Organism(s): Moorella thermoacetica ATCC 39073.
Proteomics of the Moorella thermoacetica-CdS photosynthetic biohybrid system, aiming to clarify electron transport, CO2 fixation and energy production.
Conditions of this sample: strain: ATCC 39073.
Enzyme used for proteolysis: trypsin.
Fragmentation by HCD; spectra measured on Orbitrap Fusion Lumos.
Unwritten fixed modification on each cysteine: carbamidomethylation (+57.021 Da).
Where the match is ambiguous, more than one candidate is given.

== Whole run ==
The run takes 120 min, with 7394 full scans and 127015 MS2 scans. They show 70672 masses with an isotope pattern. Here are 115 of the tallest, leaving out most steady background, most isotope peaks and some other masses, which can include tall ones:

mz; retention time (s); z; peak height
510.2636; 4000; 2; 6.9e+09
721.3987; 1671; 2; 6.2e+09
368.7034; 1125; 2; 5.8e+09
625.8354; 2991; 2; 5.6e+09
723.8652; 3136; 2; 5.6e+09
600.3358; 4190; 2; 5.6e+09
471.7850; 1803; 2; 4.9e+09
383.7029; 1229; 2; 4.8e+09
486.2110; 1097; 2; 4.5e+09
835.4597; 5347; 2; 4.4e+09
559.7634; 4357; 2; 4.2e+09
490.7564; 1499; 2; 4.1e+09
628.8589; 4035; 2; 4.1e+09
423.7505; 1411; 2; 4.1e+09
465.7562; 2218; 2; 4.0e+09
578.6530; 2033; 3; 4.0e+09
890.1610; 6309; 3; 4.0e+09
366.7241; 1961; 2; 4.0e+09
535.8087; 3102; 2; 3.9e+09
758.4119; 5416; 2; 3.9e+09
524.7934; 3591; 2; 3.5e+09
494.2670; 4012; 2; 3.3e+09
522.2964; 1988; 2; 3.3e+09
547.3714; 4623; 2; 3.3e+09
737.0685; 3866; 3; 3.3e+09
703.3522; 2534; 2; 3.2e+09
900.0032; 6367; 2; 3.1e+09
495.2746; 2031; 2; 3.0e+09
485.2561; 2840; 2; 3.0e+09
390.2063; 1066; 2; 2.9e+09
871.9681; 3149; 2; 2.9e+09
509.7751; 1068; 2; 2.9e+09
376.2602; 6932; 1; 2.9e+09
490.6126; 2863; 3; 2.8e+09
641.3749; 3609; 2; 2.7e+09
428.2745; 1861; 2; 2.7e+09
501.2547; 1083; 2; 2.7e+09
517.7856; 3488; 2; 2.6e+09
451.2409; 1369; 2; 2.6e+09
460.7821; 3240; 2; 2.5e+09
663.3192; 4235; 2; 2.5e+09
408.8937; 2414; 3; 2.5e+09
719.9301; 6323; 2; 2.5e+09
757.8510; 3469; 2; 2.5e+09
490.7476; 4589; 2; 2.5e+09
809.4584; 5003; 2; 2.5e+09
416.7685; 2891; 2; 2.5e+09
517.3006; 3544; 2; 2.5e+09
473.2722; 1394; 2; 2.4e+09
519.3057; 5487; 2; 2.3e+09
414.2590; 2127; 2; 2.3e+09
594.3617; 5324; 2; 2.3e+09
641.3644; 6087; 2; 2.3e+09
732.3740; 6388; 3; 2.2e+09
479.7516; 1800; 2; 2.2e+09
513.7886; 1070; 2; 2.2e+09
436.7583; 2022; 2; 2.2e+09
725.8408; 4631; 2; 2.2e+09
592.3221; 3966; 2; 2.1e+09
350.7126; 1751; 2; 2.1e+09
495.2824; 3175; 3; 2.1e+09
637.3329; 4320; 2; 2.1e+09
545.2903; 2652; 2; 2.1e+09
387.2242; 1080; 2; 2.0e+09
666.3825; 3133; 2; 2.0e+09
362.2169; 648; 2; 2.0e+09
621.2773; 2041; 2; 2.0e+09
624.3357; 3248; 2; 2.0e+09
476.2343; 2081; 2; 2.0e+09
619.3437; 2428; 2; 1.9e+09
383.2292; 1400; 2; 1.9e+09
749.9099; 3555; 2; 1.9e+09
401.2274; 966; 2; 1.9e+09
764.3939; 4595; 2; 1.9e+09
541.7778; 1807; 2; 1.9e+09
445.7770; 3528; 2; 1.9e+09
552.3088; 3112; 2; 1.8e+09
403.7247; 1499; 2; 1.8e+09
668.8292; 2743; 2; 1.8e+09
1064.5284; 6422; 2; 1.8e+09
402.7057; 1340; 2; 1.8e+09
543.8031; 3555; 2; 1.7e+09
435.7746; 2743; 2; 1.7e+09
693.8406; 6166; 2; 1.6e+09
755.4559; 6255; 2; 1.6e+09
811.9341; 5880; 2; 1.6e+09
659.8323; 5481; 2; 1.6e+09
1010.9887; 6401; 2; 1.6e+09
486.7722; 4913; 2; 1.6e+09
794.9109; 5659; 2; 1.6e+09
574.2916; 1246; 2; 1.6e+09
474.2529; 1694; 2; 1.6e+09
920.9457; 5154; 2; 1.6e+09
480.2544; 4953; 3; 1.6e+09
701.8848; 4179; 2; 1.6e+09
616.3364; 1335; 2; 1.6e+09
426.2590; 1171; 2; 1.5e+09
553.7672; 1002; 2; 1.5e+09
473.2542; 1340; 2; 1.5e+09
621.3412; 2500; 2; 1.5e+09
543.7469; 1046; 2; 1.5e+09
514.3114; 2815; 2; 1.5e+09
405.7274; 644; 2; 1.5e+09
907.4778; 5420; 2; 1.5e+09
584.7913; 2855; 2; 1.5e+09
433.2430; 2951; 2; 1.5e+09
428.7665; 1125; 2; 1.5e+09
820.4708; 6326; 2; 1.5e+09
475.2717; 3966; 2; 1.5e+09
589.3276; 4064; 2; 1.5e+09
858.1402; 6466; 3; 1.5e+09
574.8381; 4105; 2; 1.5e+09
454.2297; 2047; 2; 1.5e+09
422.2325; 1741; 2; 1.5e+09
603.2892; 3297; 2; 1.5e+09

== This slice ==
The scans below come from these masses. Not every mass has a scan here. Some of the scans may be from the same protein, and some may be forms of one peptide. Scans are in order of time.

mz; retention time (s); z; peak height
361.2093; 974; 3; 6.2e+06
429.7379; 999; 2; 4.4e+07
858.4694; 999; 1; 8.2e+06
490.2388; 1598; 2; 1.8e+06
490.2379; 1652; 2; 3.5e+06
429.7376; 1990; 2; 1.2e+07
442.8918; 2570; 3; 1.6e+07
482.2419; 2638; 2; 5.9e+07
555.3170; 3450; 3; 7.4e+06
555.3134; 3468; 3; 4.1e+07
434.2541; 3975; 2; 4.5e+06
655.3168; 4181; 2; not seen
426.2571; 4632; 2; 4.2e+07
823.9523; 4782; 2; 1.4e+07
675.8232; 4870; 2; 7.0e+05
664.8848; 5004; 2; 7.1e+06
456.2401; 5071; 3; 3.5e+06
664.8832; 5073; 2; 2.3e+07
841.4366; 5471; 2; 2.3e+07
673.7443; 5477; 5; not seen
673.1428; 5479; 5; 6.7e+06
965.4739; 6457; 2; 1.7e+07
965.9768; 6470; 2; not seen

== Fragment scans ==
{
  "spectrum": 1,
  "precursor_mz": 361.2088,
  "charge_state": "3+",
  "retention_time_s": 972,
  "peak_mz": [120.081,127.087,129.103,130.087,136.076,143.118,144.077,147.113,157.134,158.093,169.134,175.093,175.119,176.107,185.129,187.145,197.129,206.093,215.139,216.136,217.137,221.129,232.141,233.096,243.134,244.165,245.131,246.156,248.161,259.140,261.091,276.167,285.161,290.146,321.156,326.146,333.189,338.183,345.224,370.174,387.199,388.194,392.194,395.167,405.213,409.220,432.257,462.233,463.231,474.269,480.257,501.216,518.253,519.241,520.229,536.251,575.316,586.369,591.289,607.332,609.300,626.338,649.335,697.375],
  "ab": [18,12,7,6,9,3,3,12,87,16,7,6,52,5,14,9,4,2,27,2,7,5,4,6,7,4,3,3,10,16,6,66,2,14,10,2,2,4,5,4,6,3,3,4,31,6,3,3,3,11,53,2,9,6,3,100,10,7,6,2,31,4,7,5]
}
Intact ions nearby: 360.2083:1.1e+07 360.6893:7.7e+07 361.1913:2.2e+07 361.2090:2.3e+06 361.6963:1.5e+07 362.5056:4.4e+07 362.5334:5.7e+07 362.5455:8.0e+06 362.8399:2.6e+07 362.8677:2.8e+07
Rank 1: VATLAGHGSIR, probability 0.65; alternatively something unlisted, probability 0.35
Source protein: Dihydroorotase (Moth_1302, Q2RIX4), if the peptide is right
Labelled peaks: 143.118 a2+; 158.093 y1-NH3+; 175.119 y1+; 244.165 a3+; 285.161 y5++; 432.257 y4+; 626.338 y6+; 697.375 y7+

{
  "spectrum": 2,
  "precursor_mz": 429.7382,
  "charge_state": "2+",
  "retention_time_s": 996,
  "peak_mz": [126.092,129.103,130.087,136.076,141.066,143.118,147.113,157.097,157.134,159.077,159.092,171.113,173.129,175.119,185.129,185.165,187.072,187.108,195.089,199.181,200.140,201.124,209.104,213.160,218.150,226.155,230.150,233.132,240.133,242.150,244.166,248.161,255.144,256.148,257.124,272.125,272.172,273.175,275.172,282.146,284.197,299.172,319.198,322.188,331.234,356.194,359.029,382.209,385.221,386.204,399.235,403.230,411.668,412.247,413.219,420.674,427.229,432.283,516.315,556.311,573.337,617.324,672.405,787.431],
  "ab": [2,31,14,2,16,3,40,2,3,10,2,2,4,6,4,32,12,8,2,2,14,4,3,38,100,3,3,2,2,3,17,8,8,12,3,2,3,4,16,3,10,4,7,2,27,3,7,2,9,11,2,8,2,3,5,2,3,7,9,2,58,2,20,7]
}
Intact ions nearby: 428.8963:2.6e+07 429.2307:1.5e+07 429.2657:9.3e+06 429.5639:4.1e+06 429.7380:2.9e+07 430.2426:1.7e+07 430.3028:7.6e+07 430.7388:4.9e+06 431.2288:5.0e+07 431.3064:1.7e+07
Rank 1: ADVGLQGAK, probability 0.99
Source protein: Dihydroorotase (Moth_1302, Q2RIX4)
Labelled peaks: 129.103 y1-H2O+; 130.087 y1-NH3+; 143.118 internal GL-CO; 147.113 y1+; 157.097 internal VG; 159.077 a2+; 171.113 internal GL; 187.072 b2+; 200.140 y2-H2O+; 201.124 y2-NH3+; 218.150 y2+; 242.150 internal LQ; 257.124 internal QGA; 272.125 internal DVG; 275.172 y3+; 299.172 internal GLQ; 356.194 internal GLQG; 385.221 y4-H2O+; 386.204 y4-NH3+; 403.230 y4+; 516.315 y5+; 556.311 y6-NH3+; 573.337 y6+; 672.405 y7+; 787.431 y8+

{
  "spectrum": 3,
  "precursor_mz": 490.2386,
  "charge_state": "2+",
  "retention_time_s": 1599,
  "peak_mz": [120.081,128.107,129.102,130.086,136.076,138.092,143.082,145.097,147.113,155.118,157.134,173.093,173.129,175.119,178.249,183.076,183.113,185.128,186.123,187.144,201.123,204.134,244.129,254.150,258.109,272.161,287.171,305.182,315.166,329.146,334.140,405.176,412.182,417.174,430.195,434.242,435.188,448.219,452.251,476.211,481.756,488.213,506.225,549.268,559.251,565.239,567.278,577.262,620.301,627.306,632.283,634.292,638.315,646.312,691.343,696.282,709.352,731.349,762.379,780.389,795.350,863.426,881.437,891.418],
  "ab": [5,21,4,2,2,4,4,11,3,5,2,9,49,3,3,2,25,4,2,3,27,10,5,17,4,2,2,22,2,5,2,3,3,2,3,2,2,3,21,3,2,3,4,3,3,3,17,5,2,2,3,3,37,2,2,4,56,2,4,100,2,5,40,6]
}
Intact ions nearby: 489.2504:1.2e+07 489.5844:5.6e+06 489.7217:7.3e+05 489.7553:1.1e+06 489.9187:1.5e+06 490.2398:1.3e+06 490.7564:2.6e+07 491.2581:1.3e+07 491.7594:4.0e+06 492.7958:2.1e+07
Rank 1: LAVMGM(ox)ADR, probability 0.75; alternatively LAVM(ox)GMADR, probability 0.10
The doubt is over which residue is modified.
Source protein: Dihydroorotase (Moth_1302, Q2RIX4)
Labelled peaks (best match): 157.134 a2+; 175.119 y1+; 185.128 b2+; 565.239 y5+; 632.283 y6-CH4SO+; 696.282 y6+; 731.349 y7-CH4SO+; 795.350 y7+
Probable co-eluting peptide: VTAAADFTGK, 2+, precursor 490.76. Ions: 147.113 y1+; 201.123 b2+; 204.134 y2+; 272.161 b3+; 305.182 y3+; 452.251 y4+; 567.278 y5+; 638.315 y6+; 709.352 y7+; 780.389 y8+; 881.437 y9+

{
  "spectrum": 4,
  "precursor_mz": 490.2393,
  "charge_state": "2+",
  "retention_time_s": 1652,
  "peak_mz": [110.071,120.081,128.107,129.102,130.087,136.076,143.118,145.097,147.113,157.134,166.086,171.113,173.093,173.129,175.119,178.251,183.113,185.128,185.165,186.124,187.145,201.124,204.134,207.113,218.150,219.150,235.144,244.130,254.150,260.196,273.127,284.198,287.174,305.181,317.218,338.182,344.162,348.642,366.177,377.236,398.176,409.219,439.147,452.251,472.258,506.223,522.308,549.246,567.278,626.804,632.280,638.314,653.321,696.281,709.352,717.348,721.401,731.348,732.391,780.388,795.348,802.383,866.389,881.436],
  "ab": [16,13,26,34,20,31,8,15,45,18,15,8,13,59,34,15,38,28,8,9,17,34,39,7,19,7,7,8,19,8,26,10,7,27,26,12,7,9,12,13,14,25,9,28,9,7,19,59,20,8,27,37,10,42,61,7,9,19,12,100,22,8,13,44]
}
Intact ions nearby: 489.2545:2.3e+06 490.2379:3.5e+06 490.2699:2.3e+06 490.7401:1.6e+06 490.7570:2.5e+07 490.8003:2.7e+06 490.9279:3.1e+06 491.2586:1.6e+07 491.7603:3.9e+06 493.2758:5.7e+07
Rank 1: LAVM(ox)GMADR, probability 0.99
Source protein: Dihydroorotase (Moth_1302, Q2RIX4)
Labelled peaks: 157.134 a2+; 175.119 y1+; 185.128 b2+; 284.198 b3+; 348.642 y6++; 366.177 y7-CH4SO++; 398.176 y7++; 549.246 y5+; 632.280 y6-CH4SO+; 696.281 y6+; 731.348 y7-CH4SO+; 795.348 y7+; 802.383 y8-CH4SO+; 866.389 y8+
Probable co-eluting peptide: VTAAADFTGK, 2+, precursor 490.76. Ions: 147.113 y1+; 201.124 b2+; 204.134 y2+; 305.181 y3+; 452.251 y4+; 567.278 y5+; 638.314 y6+; 709.352 y7+; 780.388 y8+; 881.436 y9+

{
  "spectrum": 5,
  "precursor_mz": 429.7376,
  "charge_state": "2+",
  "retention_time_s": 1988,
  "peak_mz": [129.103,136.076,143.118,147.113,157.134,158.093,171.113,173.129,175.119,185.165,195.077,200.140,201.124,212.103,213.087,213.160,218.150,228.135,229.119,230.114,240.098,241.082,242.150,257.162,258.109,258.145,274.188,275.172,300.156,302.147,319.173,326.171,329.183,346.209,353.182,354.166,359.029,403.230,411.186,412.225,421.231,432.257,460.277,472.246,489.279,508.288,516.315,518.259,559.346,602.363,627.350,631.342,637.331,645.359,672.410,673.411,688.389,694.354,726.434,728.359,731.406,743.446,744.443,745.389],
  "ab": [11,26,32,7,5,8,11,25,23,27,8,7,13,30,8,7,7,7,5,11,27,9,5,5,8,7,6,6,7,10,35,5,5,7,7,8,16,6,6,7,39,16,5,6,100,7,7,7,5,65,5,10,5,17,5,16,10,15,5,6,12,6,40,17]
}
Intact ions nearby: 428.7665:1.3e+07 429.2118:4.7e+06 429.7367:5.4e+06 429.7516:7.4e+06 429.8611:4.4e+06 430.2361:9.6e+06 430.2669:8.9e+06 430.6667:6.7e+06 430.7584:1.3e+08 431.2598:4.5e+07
Same precursor as scan 2, but 17 min later. The peaks in common include that scan's y1+, y2+, y3+, y4+, y5+ and y7+.
Rank 1: ADVGLQGAK, probability 0.90
Source protein: Dihydroorotase (Moth_1302, Q2RIX4)
Labelled peaks: 129.103 y1-H2O+; 147.113 y1+; 200.140 y2-H2O+; 201.124 y2-NH3+; 218.150 y2+; 257.162 y3-H2O+; 258.145 a3+; 275.172 y3+; 403.230 y4+; 516.315 y5+; 672.410 y7+; 694.354 b8-H2O+
Probable co-eluting peptide: GLEVIEAK, 2+, precursor 429.75. Ions: 171.113 b2+; 300.156 b3+; 460.277 y4+; 559.346 y5+; 688.389 y6+

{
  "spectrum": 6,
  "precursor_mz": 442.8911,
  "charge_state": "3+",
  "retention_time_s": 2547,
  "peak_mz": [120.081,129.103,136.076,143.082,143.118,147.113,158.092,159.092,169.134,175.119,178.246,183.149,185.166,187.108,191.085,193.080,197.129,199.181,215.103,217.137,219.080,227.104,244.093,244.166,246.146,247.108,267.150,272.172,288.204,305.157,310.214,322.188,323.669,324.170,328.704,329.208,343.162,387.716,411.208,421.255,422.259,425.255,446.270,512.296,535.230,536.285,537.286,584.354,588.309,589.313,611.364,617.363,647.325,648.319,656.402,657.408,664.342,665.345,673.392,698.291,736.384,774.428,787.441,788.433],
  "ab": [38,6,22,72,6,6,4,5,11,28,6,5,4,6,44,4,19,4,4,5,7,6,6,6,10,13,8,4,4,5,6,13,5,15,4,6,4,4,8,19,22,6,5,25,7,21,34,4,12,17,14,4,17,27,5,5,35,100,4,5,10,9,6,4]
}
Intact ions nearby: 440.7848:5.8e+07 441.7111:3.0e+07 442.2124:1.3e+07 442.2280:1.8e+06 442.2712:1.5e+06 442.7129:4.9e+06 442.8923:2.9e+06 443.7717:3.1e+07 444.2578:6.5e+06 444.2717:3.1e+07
Rank 1: QYGGFYVSHIR, probability 0.99
Source protein: Dihydroorotase (Moth_1302, Q2RIX4)
Labelled peaks: 120.081 imm. F; 136.076 imm. Y; 158.092 y1-NH3+; 175.119 y1+; 288.204 y2+; 387.716 y6++; 512.296 y4+; 535.230 b5-H2O+; 611.364 y5+; 698.291 b6-H2O+; 774.428 y6+

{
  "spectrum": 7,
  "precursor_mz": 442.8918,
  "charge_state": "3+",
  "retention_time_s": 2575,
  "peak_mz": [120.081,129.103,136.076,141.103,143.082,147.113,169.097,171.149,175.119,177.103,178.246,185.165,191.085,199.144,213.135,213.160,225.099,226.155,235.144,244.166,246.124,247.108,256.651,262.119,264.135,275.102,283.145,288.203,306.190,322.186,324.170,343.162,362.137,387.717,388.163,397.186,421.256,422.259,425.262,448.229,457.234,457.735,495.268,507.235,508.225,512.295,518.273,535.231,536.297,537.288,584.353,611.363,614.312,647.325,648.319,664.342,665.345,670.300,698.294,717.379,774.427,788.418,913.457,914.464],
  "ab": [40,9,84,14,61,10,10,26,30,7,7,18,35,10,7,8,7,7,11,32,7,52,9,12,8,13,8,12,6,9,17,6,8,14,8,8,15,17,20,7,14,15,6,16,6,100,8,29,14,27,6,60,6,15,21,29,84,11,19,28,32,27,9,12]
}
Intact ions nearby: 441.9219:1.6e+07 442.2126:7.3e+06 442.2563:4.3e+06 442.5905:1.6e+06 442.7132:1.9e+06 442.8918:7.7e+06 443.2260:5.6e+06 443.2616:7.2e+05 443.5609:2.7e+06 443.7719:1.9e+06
Same precursor as scan 6 and at about the same time. Recurring here: scan 6's y1+, y2+, y4+, y5+, y6+ and y6++.
Rank 1: QYGGFYVSHIR, probability 0.99
Source protein: Dihydroorotase (Moth_1302, Q2RIX4)
Labelled peaks: 120.081 imm. F; 136.076 imm. Y; 175.119 y1+; 213.135 y3++; 256.651 y4++; 262.119 internal GGF; 264.135 a2+; 275.102 b2-NH3+; 288.203 y2+; 324.170 internal VSH; 387.717 y6++; 388.163 b4-H2O+; 425.262 y3+; 495.268 y4-NH3+; 512.295 y4+; 518.273 y9++; 535.231 b5-H2O+; 611.363 y5+; 698.294 b6-H2O+; 774.427 y6+

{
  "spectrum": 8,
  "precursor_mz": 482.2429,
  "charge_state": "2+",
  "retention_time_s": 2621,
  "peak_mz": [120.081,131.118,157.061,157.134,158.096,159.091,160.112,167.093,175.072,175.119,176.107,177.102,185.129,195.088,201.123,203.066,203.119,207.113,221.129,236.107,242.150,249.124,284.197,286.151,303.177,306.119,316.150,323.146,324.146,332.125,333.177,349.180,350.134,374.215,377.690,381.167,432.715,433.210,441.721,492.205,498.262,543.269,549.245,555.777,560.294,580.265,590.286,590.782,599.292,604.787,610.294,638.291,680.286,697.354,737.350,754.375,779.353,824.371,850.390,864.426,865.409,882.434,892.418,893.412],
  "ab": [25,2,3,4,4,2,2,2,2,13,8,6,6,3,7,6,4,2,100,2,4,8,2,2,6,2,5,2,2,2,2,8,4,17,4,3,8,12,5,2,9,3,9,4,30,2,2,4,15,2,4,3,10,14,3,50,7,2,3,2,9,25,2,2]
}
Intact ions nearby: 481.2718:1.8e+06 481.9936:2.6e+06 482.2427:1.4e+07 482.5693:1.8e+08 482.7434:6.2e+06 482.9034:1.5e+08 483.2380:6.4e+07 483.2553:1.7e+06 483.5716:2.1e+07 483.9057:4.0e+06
Relative to scan 4, this peptide measures about 15.99 Da lighter. Shared peaks include scan 4's b2+, b3+, y1+ and y5+. Moved by the same mass: that scan's y6+ to 680.286, y7+ to 779.353, y8+ to 850.390.
Rank 1: LAVMGMADR, probability 0.90
Source protein: Dihydroorotase (Moth_1302, Q2RIX4)
Labelled peaks: 157.134 a2+; 175.119 y1+; 185.129 b2+; 284.197 b3+; 549.245 y5+; 680.286 y6+; 779.353 y7+; 850.390 y8+
Probable co-eluting peptide: TFSDIQGHWAQR, 3+, precursor 482.57. Ions: 249.124 b2+; 303.177 y2+; 374.215 y3+; 560.294 y4+; 697.354 y5+; 754.375 y6+; 882.434 y7+

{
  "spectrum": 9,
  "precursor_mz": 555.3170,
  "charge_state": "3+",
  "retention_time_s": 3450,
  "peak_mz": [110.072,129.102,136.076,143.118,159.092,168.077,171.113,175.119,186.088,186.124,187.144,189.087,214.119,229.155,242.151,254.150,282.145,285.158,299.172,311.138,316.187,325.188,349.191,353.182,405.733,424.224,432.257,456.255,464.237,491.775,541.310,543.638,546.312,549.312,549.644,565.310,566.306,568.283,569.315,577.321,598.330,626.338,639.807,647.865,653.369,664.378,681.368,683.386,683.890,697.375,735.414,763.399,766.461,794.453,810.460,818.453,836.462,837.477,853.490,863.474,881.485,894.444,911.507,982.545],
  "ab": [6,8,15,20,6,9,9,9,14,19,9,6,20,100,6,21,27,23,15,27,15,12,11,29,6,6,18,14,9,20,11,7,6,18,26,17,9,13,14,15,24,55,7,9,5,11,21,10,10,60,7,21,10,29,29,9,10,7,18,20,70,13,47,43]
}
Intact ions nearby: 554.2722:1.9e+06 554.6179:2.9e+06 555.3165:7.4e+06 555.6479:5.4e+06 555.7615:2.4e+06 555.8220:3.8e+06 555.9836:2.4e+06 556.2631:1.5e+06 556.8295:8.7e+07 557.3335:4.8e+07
Rank 1: QGIAVNVATLAGHGSIR, probability 0.90
Source protein: Dihydroorotase (Moth_1302, Q2RIX4)
Labelled peaks: 110.072 imm. H; 143.118 internal GI-CO; 168.077 b2-H2O+; 171.113 internal GI; 175.119 y1+; 186.088 b2+; 186.124 internal VN-CO; 214.119 internal VN; 242.151 internal GIA; 282.145 b3-NH3+; 285.158 y5++; 299.172 b3+; 349.191 y7++; 353.182 b4-NH3+; 405.733 y8++; 432.257 y4+; 456.255 y9++; 491.775 y10++; 541.310 y11++; 549.312 prec-H2O+++; 549.644 prec-NH3+++; 565.310 b6-H2O+; 569.315 y5+; 598.330 y12++; 626.338 y6+; 647.865 y13++; 664.378 b7-H2O+; 683.386 y14++; 683.890 y14++ isotope; 697.375 y7+; 735.414 b8-H2O+; 810.460 y8+; 836.462 b9-H2O+; 911.507 y9+; 982.545 y10+

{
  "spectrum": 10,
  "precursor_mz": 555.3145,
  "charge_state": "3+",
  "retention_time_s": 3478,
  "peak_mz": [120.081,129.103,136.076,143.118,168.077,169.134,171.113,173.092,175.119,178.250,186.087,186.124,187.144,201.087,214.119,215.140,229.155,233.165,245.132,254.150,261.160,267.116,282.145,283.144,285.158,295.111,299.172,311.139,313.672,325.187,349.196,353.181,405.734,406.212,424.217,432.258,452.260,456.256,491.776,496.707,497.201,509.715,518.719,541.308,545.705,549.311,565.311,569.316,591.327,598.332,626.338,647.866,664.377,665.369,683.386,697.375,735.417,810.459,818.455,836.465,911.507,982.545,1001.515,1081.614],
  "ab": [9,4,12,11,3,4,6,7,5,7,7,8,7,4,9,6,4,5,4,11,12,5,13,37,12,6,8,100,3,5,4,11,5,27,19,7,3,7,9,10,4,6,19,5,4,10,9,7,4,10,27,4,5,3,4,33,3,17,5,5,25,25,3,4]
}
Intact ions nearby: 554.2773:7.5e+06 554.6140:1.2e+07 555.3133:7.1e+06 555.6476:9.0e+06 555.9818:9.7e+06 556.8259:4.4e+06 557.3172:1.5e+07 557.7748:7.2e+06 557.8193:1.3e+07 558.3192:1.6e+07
The same precursor as scan 9 and at about the same time. Shared peaks include that scan's y9+, y9++, y10+, y10++, y11++, y12++, y13++ and y14++.
Rank 1: QGIAVNVATLAGHGSIR, probability 0.99
Source protein: Dihydroorotase (Moth_1302, Q2RIX4)
Labelled peaks: 143.118 internal GI-CO; 168.077 b2-H2O+; 171.113 internal GI; 173.092 internal AT; 175.119 y1+; 186.087 b2+; 186.124 internal VN-CO; 187.144 internal TL-CO; 214.119 internal VN; 215.140 internal TL; 282.145 b3-NH3+; 285.158 internal AVN; 299.172 b3+; 313.672 y6++; 353.181 b4-NH3+; 405.734 y8++; 432.258 y4+; 456.256 y9++; 491.776 y10++; 541.308 y11++; 549.311 prec-H2O+++; 565.311 b6-H2O+; 569.316 y5+; 598.332 y12++; 626.338 y6+; 647.866 y13++; 664.377 b7-H2O+; 665.369 b7-NH3+; 683.386 y14++; 697.375 y7+; 735.417 b8-H2O+; 810.459 y8+; 836.465 b9-H2O+; 911.507 y9+; 982.545 y10+; 1081.614 y11+

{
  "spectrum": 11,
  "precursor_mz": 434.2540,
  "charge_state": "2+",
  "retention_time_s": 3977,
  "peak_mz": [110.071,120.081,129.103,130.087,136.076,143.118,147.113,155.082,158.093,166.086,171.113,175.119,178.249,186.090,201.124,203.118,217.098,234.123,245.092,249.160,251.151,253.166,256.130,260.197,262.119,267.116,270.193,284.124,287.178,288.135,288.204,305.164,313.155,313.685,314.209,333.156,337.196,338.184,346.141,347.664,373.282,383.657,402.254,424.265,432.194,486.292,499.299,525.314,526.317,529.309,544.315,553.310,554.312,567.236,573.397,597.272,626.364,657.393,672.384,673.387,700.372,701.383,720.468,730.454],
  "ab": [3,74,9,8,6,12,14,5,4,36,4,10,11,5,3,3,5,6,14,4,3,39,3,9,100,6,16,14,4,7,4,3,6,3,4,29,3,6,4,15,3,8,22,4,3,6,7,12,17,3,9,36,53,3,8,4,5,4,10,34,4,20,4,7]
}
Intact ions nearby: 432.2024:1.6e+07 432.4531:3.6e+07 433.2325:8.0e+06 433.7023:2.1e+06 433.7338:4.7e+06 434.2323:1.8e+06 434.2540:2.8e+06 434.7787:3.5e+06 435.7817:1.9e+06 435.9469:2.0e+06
Rank 1: M(ox)FSLLIK, probability 0.99
Source protein: Dihydroorotase (Moth_1302, Q2RIX4)
Labelled peaks: 120.081 imm. F; 129.103 y1-H2O+; 130.087 y1-NH3+; 147.113 y1+; 260.197 y2+; 267.116 a2+; 373.282 y3+; 402.254 prec-CH4SO++; 544.315 b5-CH4SO+; 573.397 y5+; 720.468 y6+

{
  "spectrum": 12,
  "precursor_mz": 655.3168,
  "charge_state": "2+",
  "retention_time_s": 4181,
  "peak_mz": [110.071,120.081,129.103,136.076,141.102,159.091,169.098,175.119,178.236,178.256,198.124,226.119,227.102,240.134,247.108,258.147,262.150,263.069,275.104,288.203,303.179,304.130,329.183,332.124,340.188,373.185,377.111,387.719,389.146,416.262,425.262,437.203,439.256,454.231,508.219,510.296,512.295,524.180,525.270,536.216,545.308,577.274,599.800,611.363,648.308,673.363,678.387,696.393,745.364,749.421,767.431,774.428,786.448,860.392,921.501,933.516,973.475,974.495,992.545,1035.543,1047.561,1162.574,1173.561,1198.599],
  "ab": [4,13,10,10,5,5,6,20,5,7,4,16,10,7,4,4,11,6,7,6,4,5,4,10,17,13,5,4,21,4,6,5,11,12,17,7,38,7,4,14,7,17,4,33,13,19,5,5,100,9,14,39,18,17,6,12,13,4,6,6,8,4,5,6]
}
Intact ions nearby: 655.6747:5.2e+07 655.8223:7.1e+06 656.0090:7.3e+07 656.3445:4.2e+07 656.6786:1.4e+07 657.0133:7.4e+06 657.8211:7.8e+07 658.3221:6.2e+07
Relative to scan 6, this peptide measures about 17.03 Da lighter. The peaks in common include that scan's y1+, y2+, y4+, y5+, y6+ and y6++.
Rank 1: (pyro)-QYGGFYVSHIR, probability 0.90
Source protein: Dihydroorotase (Moth_1302, Q2RIX4)
Labelled peaks: 110.071 imm. H; 120.081 imm. F; 136.076 imm. Y; 175.119 y1+; 247.108 a2+; 275.104 b2+; 288.203 y2+; 304.130 a3+; 332.124 b3+; 387.719 y6++; 389.146 b4+; 425.262 y3+; 508.219 a5+; 512.295 y4+; 536.216 b5+; 599.800 y10++; 611.363 y5+; 774.428 y6+; 921.501 y7+; 1035.543 y9+; 1198.599 y10+
Probable co-eluting peptide: EKPELVAPQLDPAWESR, 3+, precursor 655.67. Ions: 258.147 b2+; 262.150 y2+; 577.274 y4+; 648.308 y5+; 696.393 b6+; 745.364 y6+; 767.431 b7+; 860.392 y7+; 973.475 y8+; 992.545 b9+

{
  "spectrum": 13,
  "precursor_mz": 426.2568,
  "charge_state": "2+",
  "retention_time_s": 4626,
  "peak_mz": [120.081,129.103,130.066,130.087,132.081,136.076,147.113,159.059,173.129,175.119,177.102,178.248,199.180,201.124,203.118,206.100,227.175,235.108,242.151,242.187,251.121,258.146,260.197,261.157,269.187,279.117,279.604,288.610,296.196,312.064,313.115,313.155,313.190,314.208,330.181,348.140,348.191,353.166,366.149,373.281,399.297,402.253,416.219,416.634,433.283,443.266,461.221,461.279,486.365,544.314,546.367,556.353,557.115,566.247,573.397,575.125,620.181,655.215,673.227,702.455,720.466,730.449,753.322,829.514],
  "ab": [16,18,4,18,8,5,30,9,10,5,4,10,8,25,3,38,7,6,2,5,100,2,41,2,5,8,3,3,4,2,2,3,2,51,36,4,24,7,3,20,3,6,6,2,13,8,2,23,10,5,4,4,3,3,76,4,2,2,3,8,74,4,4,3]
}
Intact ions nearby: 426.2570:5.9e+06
Against scan 11, this peptide measures about 15.99 Da lighter. Recurring here: that scan's y1+, y2+, y3+, y5+ and y6+.
Rank 1: MFSLLIK, probability 0.99
Source protein: Dihydroorotase (Moth_1302, Q2RIX4)
Labelled peaks: 120.081 imm. F; 129.103 y1-H2O+; 130.087 y1-NH3+; 147.113 y1+; 173.129 internal SL-CO; 199.180 internal LL-CO; 201.124 internal SL; 227.175 internal LL; 235.108 internal FS; 242.187 y2-H2O+; 251.121 a2+; 260.197 y2+; 279.117 b2+; 296.196 internal SLL-H2O; 314.208 internal SLL; 330.181 internal FSL-H2O; 348.140 b3-H2O+; 348.191 internal FSL; 366.149 b3+; 373.281 y3+; 461.221 b4-H2O+; 461.279 internal FSLL; 486.365 y4+; 573.397 y5+; 702.455 y6-H2O+; 720.466 y6+

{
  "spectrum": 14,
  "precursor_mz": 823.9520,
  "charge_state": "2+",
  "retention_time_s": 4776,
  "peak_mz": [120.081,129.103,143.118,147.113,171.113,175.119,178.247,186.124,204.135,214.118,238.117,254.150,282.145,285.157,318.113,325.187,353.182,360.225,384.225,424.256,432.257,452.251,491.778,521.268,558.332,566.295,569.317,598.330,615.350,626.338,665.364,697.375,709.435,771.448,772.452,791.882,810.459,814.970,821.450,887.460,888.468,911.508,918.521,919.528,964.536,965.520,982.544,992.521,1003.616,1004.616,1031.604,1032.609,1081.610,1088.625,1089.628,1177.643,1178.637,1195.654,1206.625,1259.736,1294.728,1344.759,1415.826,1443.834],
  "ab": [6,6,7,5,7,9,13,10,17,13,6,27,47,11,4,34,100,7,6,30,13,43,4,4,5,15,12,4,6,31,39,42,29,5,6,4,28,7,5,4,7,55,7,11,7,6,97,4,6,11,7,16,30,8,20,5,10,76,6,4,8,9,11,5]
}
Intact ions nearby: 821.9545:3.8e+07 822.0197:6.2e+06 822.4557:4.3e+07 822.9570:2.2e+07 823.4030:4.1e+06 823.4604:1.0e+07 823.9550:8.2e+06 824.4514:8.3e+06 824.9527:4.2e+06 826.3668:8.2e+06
Against scan 10, this peptide measures about 17.03 Da lighter. Shared peaks include that scan's y6+, y7+, y8+, y9+, y10+, y10++, y11+ and y12++. Shifted by that mass: that scan's b3+ to 282.145.
Rank 1: (pyro)-QGIAVNVATLAGHGSIR, probability 0.99
Source protein: Dihydroorotase (Moth_1302, Q2RIX4)
Labelled peaks: 143.118 internal GI-CO; 171.113 internal GI; 175.119 y1+; 186.124 internal VN-CO; 214.118 internal VN; 254.150 a3+; 282.145 b3+; 285.157 internal AVN; 325.187 a4+; 353.182 b4+; 384.225 internal AVNV; 424.256 a5+; 432.257 y4+; 452.251 b5+; 491.778 y10++; 566.295 b6+; 569.317 y5+; 598.330 y12++; 626.338 y6+; 665.364 b7+; 697.375 y7+; 810.459 y8+; 911.508 y9+; 964.536 y10-H2O+; 965.520 y10-NH3+; 982.544 y10+; 1081.610 y11+; 1177.643 y12-H2O+; 1178.637 y12-NH3+; 1195.654 y12+; 1294.728 y13+

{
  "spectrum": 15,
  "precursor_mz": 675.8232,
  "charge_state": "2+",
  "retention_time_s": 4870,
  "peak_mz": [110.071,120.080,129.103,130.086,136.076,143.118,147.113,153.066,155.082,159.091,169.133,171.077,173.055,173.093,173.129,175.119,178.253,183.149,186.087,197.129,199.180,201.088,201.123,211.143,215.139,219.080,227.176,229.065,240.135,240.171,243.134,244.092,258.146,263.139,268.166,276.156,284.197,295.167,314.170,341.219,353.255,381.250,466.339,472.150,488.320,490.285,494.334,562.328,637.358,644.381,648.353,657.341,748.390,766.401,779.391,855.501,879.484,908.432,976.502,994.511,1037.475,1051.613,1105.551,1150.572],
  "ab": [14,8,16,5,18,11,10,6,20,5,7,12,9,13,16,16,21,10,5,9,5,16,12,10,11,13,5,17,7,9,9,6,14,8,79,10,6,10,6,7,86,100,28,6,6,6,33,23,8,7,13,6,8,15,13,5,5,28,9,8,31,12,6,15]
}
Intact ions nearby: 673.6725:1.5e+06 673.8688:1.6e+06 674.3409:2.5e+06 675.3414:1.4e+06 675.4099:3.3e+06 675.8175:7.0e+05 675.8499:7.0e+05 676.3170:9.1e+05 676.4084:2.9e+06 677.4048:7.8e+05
Rank 1: AELEEMCSLLR, probability 0.99
Source protein: Dihydroorotase (Moth_1302, Q2RIX4)
Labelled peaks: 173.093 a2+; 175.119 y1+; 201.088 b2+; 314.170 b3+; 488.320 y4+; 648.353 y5+; 779.391 y6+; 908.432 y7+; 1037.475 y8+; 1150.572 y9+

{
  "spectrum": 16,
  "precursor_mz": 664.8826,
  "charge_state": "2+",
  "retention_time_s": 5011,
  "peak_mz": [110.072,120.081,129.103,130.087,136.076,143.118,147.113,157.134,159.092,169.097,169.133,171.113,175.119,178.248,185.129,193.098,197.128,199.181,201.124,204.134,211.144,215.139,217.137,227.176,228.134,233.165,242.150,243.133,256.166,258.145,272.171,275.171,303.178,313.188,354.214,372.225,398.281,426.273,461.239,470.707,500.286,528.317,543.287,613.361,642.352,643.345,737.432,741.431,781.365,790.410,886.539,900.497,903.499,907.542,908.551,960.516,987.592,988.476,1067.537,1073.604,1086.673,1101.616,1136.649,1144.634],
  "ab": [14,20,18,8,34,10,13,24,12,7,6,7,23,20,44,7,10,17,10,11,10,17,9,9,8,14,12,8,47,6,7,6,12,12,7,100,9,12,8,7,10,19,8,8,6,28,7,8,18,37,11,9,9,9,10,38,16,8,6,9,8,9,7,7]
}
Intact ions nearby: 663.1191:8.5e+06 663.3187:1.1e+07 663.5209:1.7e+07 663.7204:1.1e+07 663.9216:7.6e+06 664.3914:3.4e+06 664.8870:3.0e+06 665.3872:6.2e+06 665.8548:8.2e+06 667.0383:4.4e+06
Rank 1: IAALGLFDGVPAGK, probability 0.99
Source protein: Dihydroorotase (Moth_1302, Q2RIX4)
Labelled peaks: 120.081 imm. F; 129.103 y1-H2O+; 130.087 y1-NH3+; 143.118 internal LG-CO; 147.113 y1+; 157.134 a2+; 169.097 internal PA; 169.133 internal VP-CO; 171.113 internal LG; 185.129 b2+; 197.128 internal VP; 204.134 y2+; 242.150 internal ALG; 256.166 b3+; 258.145 y3-NH3+; 275.171 y3+; 313.188 internal AALG; 354.214 y4-H2O+; 372.225 y4+; 426.273 b5+; 528.317 y6+; 643.345 y7+; 790.410 y8+; 903.499 y9+; 960.516 y10+; 1073.604 y11+; 1144.634 y12+

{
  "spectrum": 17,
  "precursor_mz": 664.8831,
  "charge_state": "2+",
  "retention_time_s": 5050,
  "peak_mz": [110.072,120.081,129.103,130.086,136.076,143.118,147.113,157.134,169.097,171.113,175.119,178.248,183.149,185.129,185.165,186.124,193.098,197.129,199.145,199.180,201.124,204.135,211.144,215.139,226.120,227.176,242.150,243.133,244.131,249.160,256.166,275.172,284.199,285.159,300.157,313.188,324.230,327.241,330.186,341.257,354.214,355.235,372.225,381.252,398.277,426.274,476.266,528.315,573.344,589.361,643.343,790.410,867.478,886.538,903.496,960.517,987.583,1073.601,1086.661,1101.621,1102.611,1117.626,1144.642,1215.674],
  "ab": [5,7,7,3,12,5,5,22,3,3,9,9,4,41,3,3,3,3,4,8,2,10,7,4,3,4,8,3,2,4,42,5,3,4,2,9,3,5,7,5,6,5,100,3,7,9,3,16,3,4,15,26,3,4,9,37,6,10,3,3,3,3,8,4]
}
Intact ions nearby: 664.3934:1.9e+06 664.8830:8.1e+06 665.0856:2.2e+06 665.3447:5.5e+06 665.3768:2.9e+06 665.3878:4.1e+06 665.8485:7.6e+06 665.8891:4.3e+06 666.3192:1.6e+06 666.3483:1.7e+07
Same precursor as scan 16. Shared peaks include that scan's y4+, y6+, y7+, y8+, y9+, y10+, y11+ and y12+.
Rank 1: IAALGLFDGVPAGK, probability 0.99
Source protein: Dihydroorotase (Moth_1302, Q2RIX4)
Labelled peaks: 120.081 imm. F; 129.103 y1-H2O+; 130.086 y1-NH3+; 143.118 internal LG-CO; 147.113 y1+; 157.134 a2+; 169.097 internal PA; 171.113 internal LG; 185.129 b2+; 186.124 y2-H2O+; 197.129 internal VP; 204.135 y2+; 226.120 internal PAG; 242.150 internal ALG; 256.166 b3+; 275.172 y3+; 284.199 internal LGL; 313.188 internal AALG; 354.214 y4-H2O+; 355.235 internal ALGL; 372.225 y4+; 398.277 a5+; 426.274 b5+; 528.315 y6+; 643.343 y7+; 790.410 y8+; 903.496 y9+; 960.517 y10+; 1073.601 y11+; 1144.642 y12+; 1215.674 y13+

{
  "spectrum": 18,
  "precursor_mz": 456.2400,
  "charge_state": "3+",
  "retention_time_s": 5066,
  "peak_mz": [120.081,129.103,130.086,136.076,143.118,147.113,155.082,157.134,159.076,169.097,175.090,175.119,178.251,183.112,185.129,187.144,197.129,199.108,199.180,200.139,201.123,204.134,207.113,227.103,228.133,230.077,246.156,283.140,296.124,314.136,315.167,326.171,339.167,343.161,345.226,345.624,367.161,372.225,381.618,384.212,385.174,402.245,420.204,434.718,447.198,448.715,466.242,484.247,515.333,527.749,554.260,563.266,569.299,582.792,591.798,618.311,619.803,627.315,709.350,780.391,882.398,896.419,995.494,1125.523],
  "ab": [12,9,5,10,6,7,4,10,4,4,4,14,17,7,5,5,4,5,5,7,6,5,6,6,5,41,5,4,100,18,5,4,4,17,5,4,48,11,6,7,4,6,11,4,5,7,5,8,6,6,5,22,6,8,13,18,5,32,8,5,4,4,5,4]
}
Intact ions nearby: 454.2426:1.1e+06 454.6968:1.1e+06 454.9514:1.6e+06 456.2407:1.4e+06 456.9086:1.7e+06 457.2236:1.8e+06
Rank 1: IAALGLFDGVPAGK with a calcium ion in place of two protons (+37.947 Da) (unlocalised), probability 0.40; alternatively something unlisted, probability 0.60
Source protein: Dihydroorotase (Moth_1302, Q2RIX4), if the peptide is right
Labelled peaks: 120.081 imm. F; 129.103 y1-H2O+; 130.086 y1-NH3+; 147.113 y1+; 157.134 a2+; 185.129 b2+; 204.134 y2+; 372.225 y4+; 582.792 y12-H2O++; 591.798 y12++; 618.311 y13-H2O++; 627.315 y13++; 896.419 b9+; 995.494 b10+

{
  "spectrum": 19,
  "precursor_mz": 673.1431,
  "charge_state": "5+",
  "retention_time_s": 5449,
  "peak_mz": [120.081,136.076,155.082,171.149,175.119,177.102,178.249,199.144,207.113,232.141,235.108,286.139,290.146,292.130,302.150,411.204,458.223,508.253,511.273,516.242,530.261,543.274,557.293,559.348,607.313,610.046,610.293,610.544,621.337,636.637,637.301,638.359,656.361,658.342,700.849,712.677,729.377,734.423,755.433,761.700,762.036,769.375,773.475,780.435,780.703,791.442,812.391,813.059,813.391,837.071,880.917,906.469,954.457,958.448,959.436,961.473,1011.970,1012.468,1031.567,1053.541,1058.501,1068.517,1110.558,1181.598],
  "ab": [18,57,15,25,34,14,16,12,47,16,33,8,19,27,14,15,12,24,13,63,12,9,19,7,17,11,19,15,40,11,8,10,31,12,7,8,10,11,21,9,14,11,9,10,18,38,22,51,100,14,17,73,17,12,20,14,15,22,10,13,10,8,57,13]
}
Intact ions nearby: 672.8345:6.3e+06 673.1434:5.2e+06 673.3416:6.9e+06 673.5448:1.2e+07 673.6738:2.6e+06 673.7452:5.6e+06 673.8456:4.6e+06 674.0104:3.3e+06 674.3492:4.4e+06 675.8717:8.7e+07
Rank 1: VVDATGLVVAPGFIDFHSHADAELLRDPEDR, probability 0.99
Source protein: Dihydroorotase (Moth_1302, Q2RIX4)
Labelled peaks: 120.081 imm. F; 171.149 a2+; 175.119 y1+; 199.144 b2+; 286.139 internal VDA; 290.146 y2+; 302.150 internal PGF; 516.242 y4+; 530.261 internal PGFID; 543.274 b6+; 607.313 y10++; 636.637 y16+++; 638.359 b7-H2O+; 656.361 b7+; 712.677 y18+++; 755.433 b8+; 761.700 y19+++; 762.036 y19+++ isotope; 780.703 y20+++; 812.391 y14++; 813.059 y21+++; 813.391 y21+++ isotope; 880.917 y15++; 954.457 y16++; 1011.970 y17++; 1012.468 y17++ isotope; 1068.517 y18++; 1110.558 b22++
Probable co-eluting peptide: YAGFDGIIFEGR, 2+, precursor 672.83. Ions: 232.141 y2+; 235.108 b2+; 292.130 b3+; 508.253 y4+; 621.337 y5+; 734.423 y6+; 791.442 y7+; 906.469 y8+; 1053.541 y9+; 1181.598 y11+

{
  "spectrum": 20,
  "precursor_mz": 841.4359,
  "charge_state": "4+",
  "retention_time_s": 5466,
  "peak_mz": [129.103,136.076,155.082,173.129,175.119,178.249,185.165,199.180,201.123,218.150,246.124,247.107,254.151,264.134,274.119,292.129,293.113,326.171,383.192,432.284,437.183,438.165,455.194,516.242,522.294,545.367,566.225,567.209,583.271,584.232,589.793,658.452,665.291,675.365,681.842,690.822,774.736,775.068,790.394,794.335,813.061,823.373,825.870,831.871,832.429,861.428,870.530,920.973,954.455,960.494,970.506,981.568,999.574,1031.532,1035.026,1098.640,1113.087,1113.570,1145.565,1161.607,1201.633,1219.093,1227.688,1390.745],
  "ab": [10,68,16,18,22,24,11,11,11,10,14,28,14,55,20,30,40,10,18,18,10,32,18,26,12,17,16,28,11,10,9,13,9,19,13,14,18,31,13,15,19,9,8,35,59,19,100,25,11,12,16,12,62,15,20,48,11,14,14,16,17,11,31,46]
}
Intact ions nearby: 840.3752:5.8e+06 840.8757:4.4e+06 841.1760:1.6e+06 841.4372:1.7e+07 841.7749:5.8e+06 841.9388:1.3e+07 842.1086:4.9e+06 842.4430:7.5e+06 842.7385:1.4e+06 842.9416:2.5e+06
Rank 1: VVDATGLVVAPGFIDFHSHADAELLRDPEDR via the M+1 peak, probability 0.60; alternatively something unlisted, probability 0.40
Source protein: Dihydroorotase (Moth_1302, Q2RIX4), if the peptide is right
Labelled peaks: 175.119 y1+; 516.242 y4+; 813.061 y21+++; 954.455 y16++; 1219.093 y21++

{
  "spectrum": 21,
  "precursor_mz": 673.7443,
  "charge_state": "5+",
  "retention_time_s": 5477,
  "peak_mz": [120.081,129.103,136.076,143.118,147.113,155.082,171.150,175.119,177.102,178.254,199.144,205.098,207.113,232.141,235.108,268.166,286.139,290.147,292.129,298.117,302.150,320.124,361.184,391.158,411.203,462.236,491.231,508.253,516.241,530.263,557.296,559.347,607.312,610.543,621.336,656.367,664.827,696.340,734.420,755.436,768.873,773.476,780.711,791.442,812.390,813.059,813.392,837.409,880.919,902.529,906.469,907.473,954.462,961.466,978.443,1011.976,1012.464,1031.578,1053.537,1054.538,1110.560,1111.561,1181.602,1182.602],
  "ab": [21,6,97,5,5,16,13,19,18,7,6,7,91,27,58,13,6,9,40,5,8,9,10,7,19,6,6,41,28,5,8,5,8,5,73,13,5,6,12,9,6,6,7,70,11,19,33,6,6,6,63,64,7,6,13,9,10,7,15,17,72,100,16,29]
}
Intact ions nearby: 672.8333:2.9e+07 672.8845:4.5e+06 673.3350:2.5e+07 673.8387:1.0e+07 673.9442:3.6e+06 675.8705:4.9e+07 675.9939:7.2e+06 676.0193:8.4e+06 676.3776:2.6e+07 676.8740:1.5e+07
Rank 1: VVDATGLVVAPGFIDFHSHADAELLRDPEDR via the M+3 peak, probability 0.99
Source protein: Dihydroorotase (Moth_1302, Q2RIX4)
Labelled peaks: 120.081 imm. F; 171.150 a2+; 175.119 y1+; 199.144 b2+; 290.147 y2+; 516.241 y4+; 607.312 y10++; 656.367 b7+; 664.827 y11++; 755.436 b8+; 768.873 y13++; 780.711 y20+++; 812.390 y14++; 813.059 y21+++; 813.392 y21+++ isotope; 880.919 y15++; 954.462 y16++; 1011.976 y17++; 1110.560 b22++

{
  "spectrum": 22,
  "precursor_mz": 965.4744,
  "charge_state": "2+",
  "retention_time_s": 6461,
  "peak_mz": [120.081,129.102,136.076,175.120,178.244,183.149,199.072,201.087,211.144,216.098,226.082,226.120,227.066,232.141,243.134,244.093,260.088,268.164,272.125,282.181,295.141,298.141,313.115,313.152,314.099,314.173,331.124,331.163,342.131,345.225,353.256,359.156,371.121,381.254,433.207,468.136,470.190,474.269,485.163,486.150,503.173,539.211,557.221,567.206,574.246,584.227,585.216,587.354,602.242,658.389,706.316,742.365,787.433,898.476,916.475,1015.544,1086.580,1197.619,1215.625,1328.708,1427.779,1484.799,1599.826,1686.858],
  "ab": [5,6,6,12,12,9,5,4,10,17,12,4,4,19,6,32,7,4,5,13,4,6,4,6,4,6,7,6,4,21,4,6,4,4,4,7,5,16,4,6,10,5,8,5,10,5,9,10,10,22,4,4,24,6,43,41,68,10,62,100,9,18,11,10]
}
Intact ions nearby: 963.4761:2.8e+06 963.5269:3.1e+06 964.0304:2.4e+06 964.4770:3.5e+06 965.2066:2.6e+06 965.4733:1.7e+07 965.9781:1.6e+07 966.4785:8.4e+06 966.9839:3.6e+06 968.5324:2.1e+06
Rank 1: NESDGVLEAVEEALEIGR, probability 0.99
Source protein: Dihydroorotase (Moth_1302, Q2RIX4)
Labelled peaks: 175.120 y1+; 201.087 internal EA; 216.098 a2+; 226.082 b2-H2O+; 227.066 b2-NH3+; 232.141 y2+; 243.134 internal LE; 244.093 b2+; 260.088 internal SDG; 272.125 internal DGV; 313.115 b3-H2O+; 314.099 b3-NH3+; 314.173 internal LEA; 331.124 b3+; 345.225 y3+; 359.156 internal SDGV; 474.269 y4+; 485.163 b5-H2O+; 486.150 b5-NH3+; 503.173 b5+; 574.246 a6+; 584.227 b6-H2O+; 585.216 b6-NH3+; 587.354 y5+; 602.242 b6+; 658.389 y6+; 787.433 y7+; 916.475 y8+; 1015.544 y9+; 1086.580 y10+; 1197.619 y11-H2O+; 1215.625 y11+; 1328.708 y12+; 1427.779 y13+; 1484.799 y14+; 1599.826 y15+; 1686.858 y16+

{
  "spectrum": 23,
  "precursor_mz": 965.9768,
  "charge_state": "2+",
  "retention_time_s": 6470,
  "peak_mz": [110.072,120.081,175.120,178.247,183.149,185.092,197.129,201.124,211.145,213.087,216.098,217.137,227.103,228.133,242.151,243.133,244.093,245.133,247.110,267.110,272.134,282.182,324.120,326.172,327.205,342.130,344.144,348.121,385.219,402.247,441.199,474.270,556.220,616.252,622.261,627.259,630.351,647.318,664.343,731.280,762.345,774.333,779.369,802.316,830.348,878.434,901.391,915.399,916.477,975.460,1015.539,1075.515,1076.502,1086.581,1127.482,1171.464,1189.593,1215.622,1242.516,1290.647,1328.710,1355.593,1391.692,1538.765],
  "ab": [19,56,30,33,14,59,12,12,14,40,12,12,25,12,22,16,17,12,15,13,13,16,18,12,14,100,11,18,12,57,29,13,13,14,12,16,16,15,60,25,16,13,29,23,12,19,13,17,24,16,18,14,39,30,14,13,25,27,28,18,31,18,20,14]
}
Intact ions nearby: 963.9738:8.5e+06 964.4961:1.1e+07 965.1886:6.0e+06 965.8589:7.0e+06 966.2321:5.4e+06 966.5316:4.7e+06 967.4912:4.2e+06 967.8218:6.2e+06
Rank 1: NESDGVLEAVEEALEIGR via the M+1 peak, probability 0.90
Source protein: Dihydroorotase (Moth_1302, Q2RIX4)
Labelled peaks: 175.120 y1+; 216.098 a2+; 244.093 b2+; 474.270 y4+; 915.399 b9+; 916.477 y8+; 1015.539 y9+; 1086.581 y10+; 1215.622 y11+; 1328.710 y12+

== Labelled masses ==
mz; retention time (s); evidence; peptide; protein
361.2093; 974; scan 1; VATLAGHGSIR (uncertain); Dihydroorotase (Q2RIX4), if the peptide is right
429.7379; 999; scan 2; ADVGLQGAK; Dihydroorotase (Q2RIX4)
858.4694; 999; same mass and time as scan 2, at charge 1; ADVGLQGAK; Dihydroorotase (Q2RIX4)
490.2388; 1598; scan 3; LAVMGM(ox)ADR (site uncertain); Dihydroorotase (Q2RIX4)
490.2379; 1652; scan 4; LAVM(ox)GMADR; Dihydroorotase (Q2RIX4)
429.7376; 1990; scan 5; ADVGLQGAK; Dihydroorotase (Q2RIX4)
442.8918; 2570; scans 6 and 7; QYGGFYVSHIR; Dihydroorotase (Q2RIX4)
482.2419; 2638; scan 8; LAVMGMADR; Dihydroorotase (Q2RIX4)
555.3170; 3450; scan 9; QGIAVNVATLAGHGSIR; Dihydroorotase (Q2RIX4)
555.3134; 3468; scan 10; QGIAVNVATLAGHGSIR; Dihydroorotase (Q2RIX4)
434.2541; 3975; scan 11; M(ox)FSLLIK; Dihydroorotase (Q2RIX4)
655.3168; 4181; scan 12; (pyro)-QYGGFYVSHIR; Dihydroorotase (Q2RIX4)
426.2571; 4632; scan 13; MFSLLIK; Dihydroorotase (Q2RIX4)
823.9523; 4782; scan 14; (pyro)-QGIAVNVATLAGHGSIR; Dihydroorotase (Q2RIX4)
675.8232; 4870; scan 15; AELEEMCSLLR; Dihydroorotase (Q2RIX4)
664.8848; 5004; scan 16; IAALGLFDGVPAGK; Dihydroorotase (Q2RIX4)
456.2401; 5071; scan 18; IAALGLFDGVPAGK with a calcium ion in place of two protons (+37.947 Da) (unlocalised) (only a guess); Dihydroorotase (Q2RIX4), if the peptide is right
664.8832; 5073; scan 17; IAALGLFDGVPAGK; Dihydroorotase (Q2RIX4)
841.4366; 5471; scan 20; VVDATGLVVAPGFIDFHSHADAELLRDPEDR via the M+1 peak (uncertain); Dihydroorotase (Q2RIX4), if the peptide is right
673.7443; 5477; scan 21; VVDATGLVVAPGFIDFHSHADAELLRDPEDR via the M+3 peak; Dihydroorotase (Q2RIX4)
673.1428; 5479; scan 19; VVDATGLVVAPGFIDFHSHADAELLRDPEDR; Dihydroorotase (Q2RIX4)
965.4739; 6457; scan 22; NESDGVLEAVEEALEIGR; Dihydroorotase (Q2RIX4)
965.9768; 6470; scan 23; NESDGVLEAVEEALEIGR via the M+1 peak; Dihydroorotase (Q2RIX4)

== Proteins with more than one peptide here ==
- Scans 2, 3, 4, 5, 6, 7, 8, 9, 10, 11, 12, 13, 14, 15, 16, 17, 19, 21, 22 and 23: 9 peptides of Dihydroorotase (Moth_1302, Q2RIX4). These scans cover residues 1-7, 22-75, 135-160, 165-175 and 211-239 of its 533 residues. Scans 1, 18 and 20 may belong here too.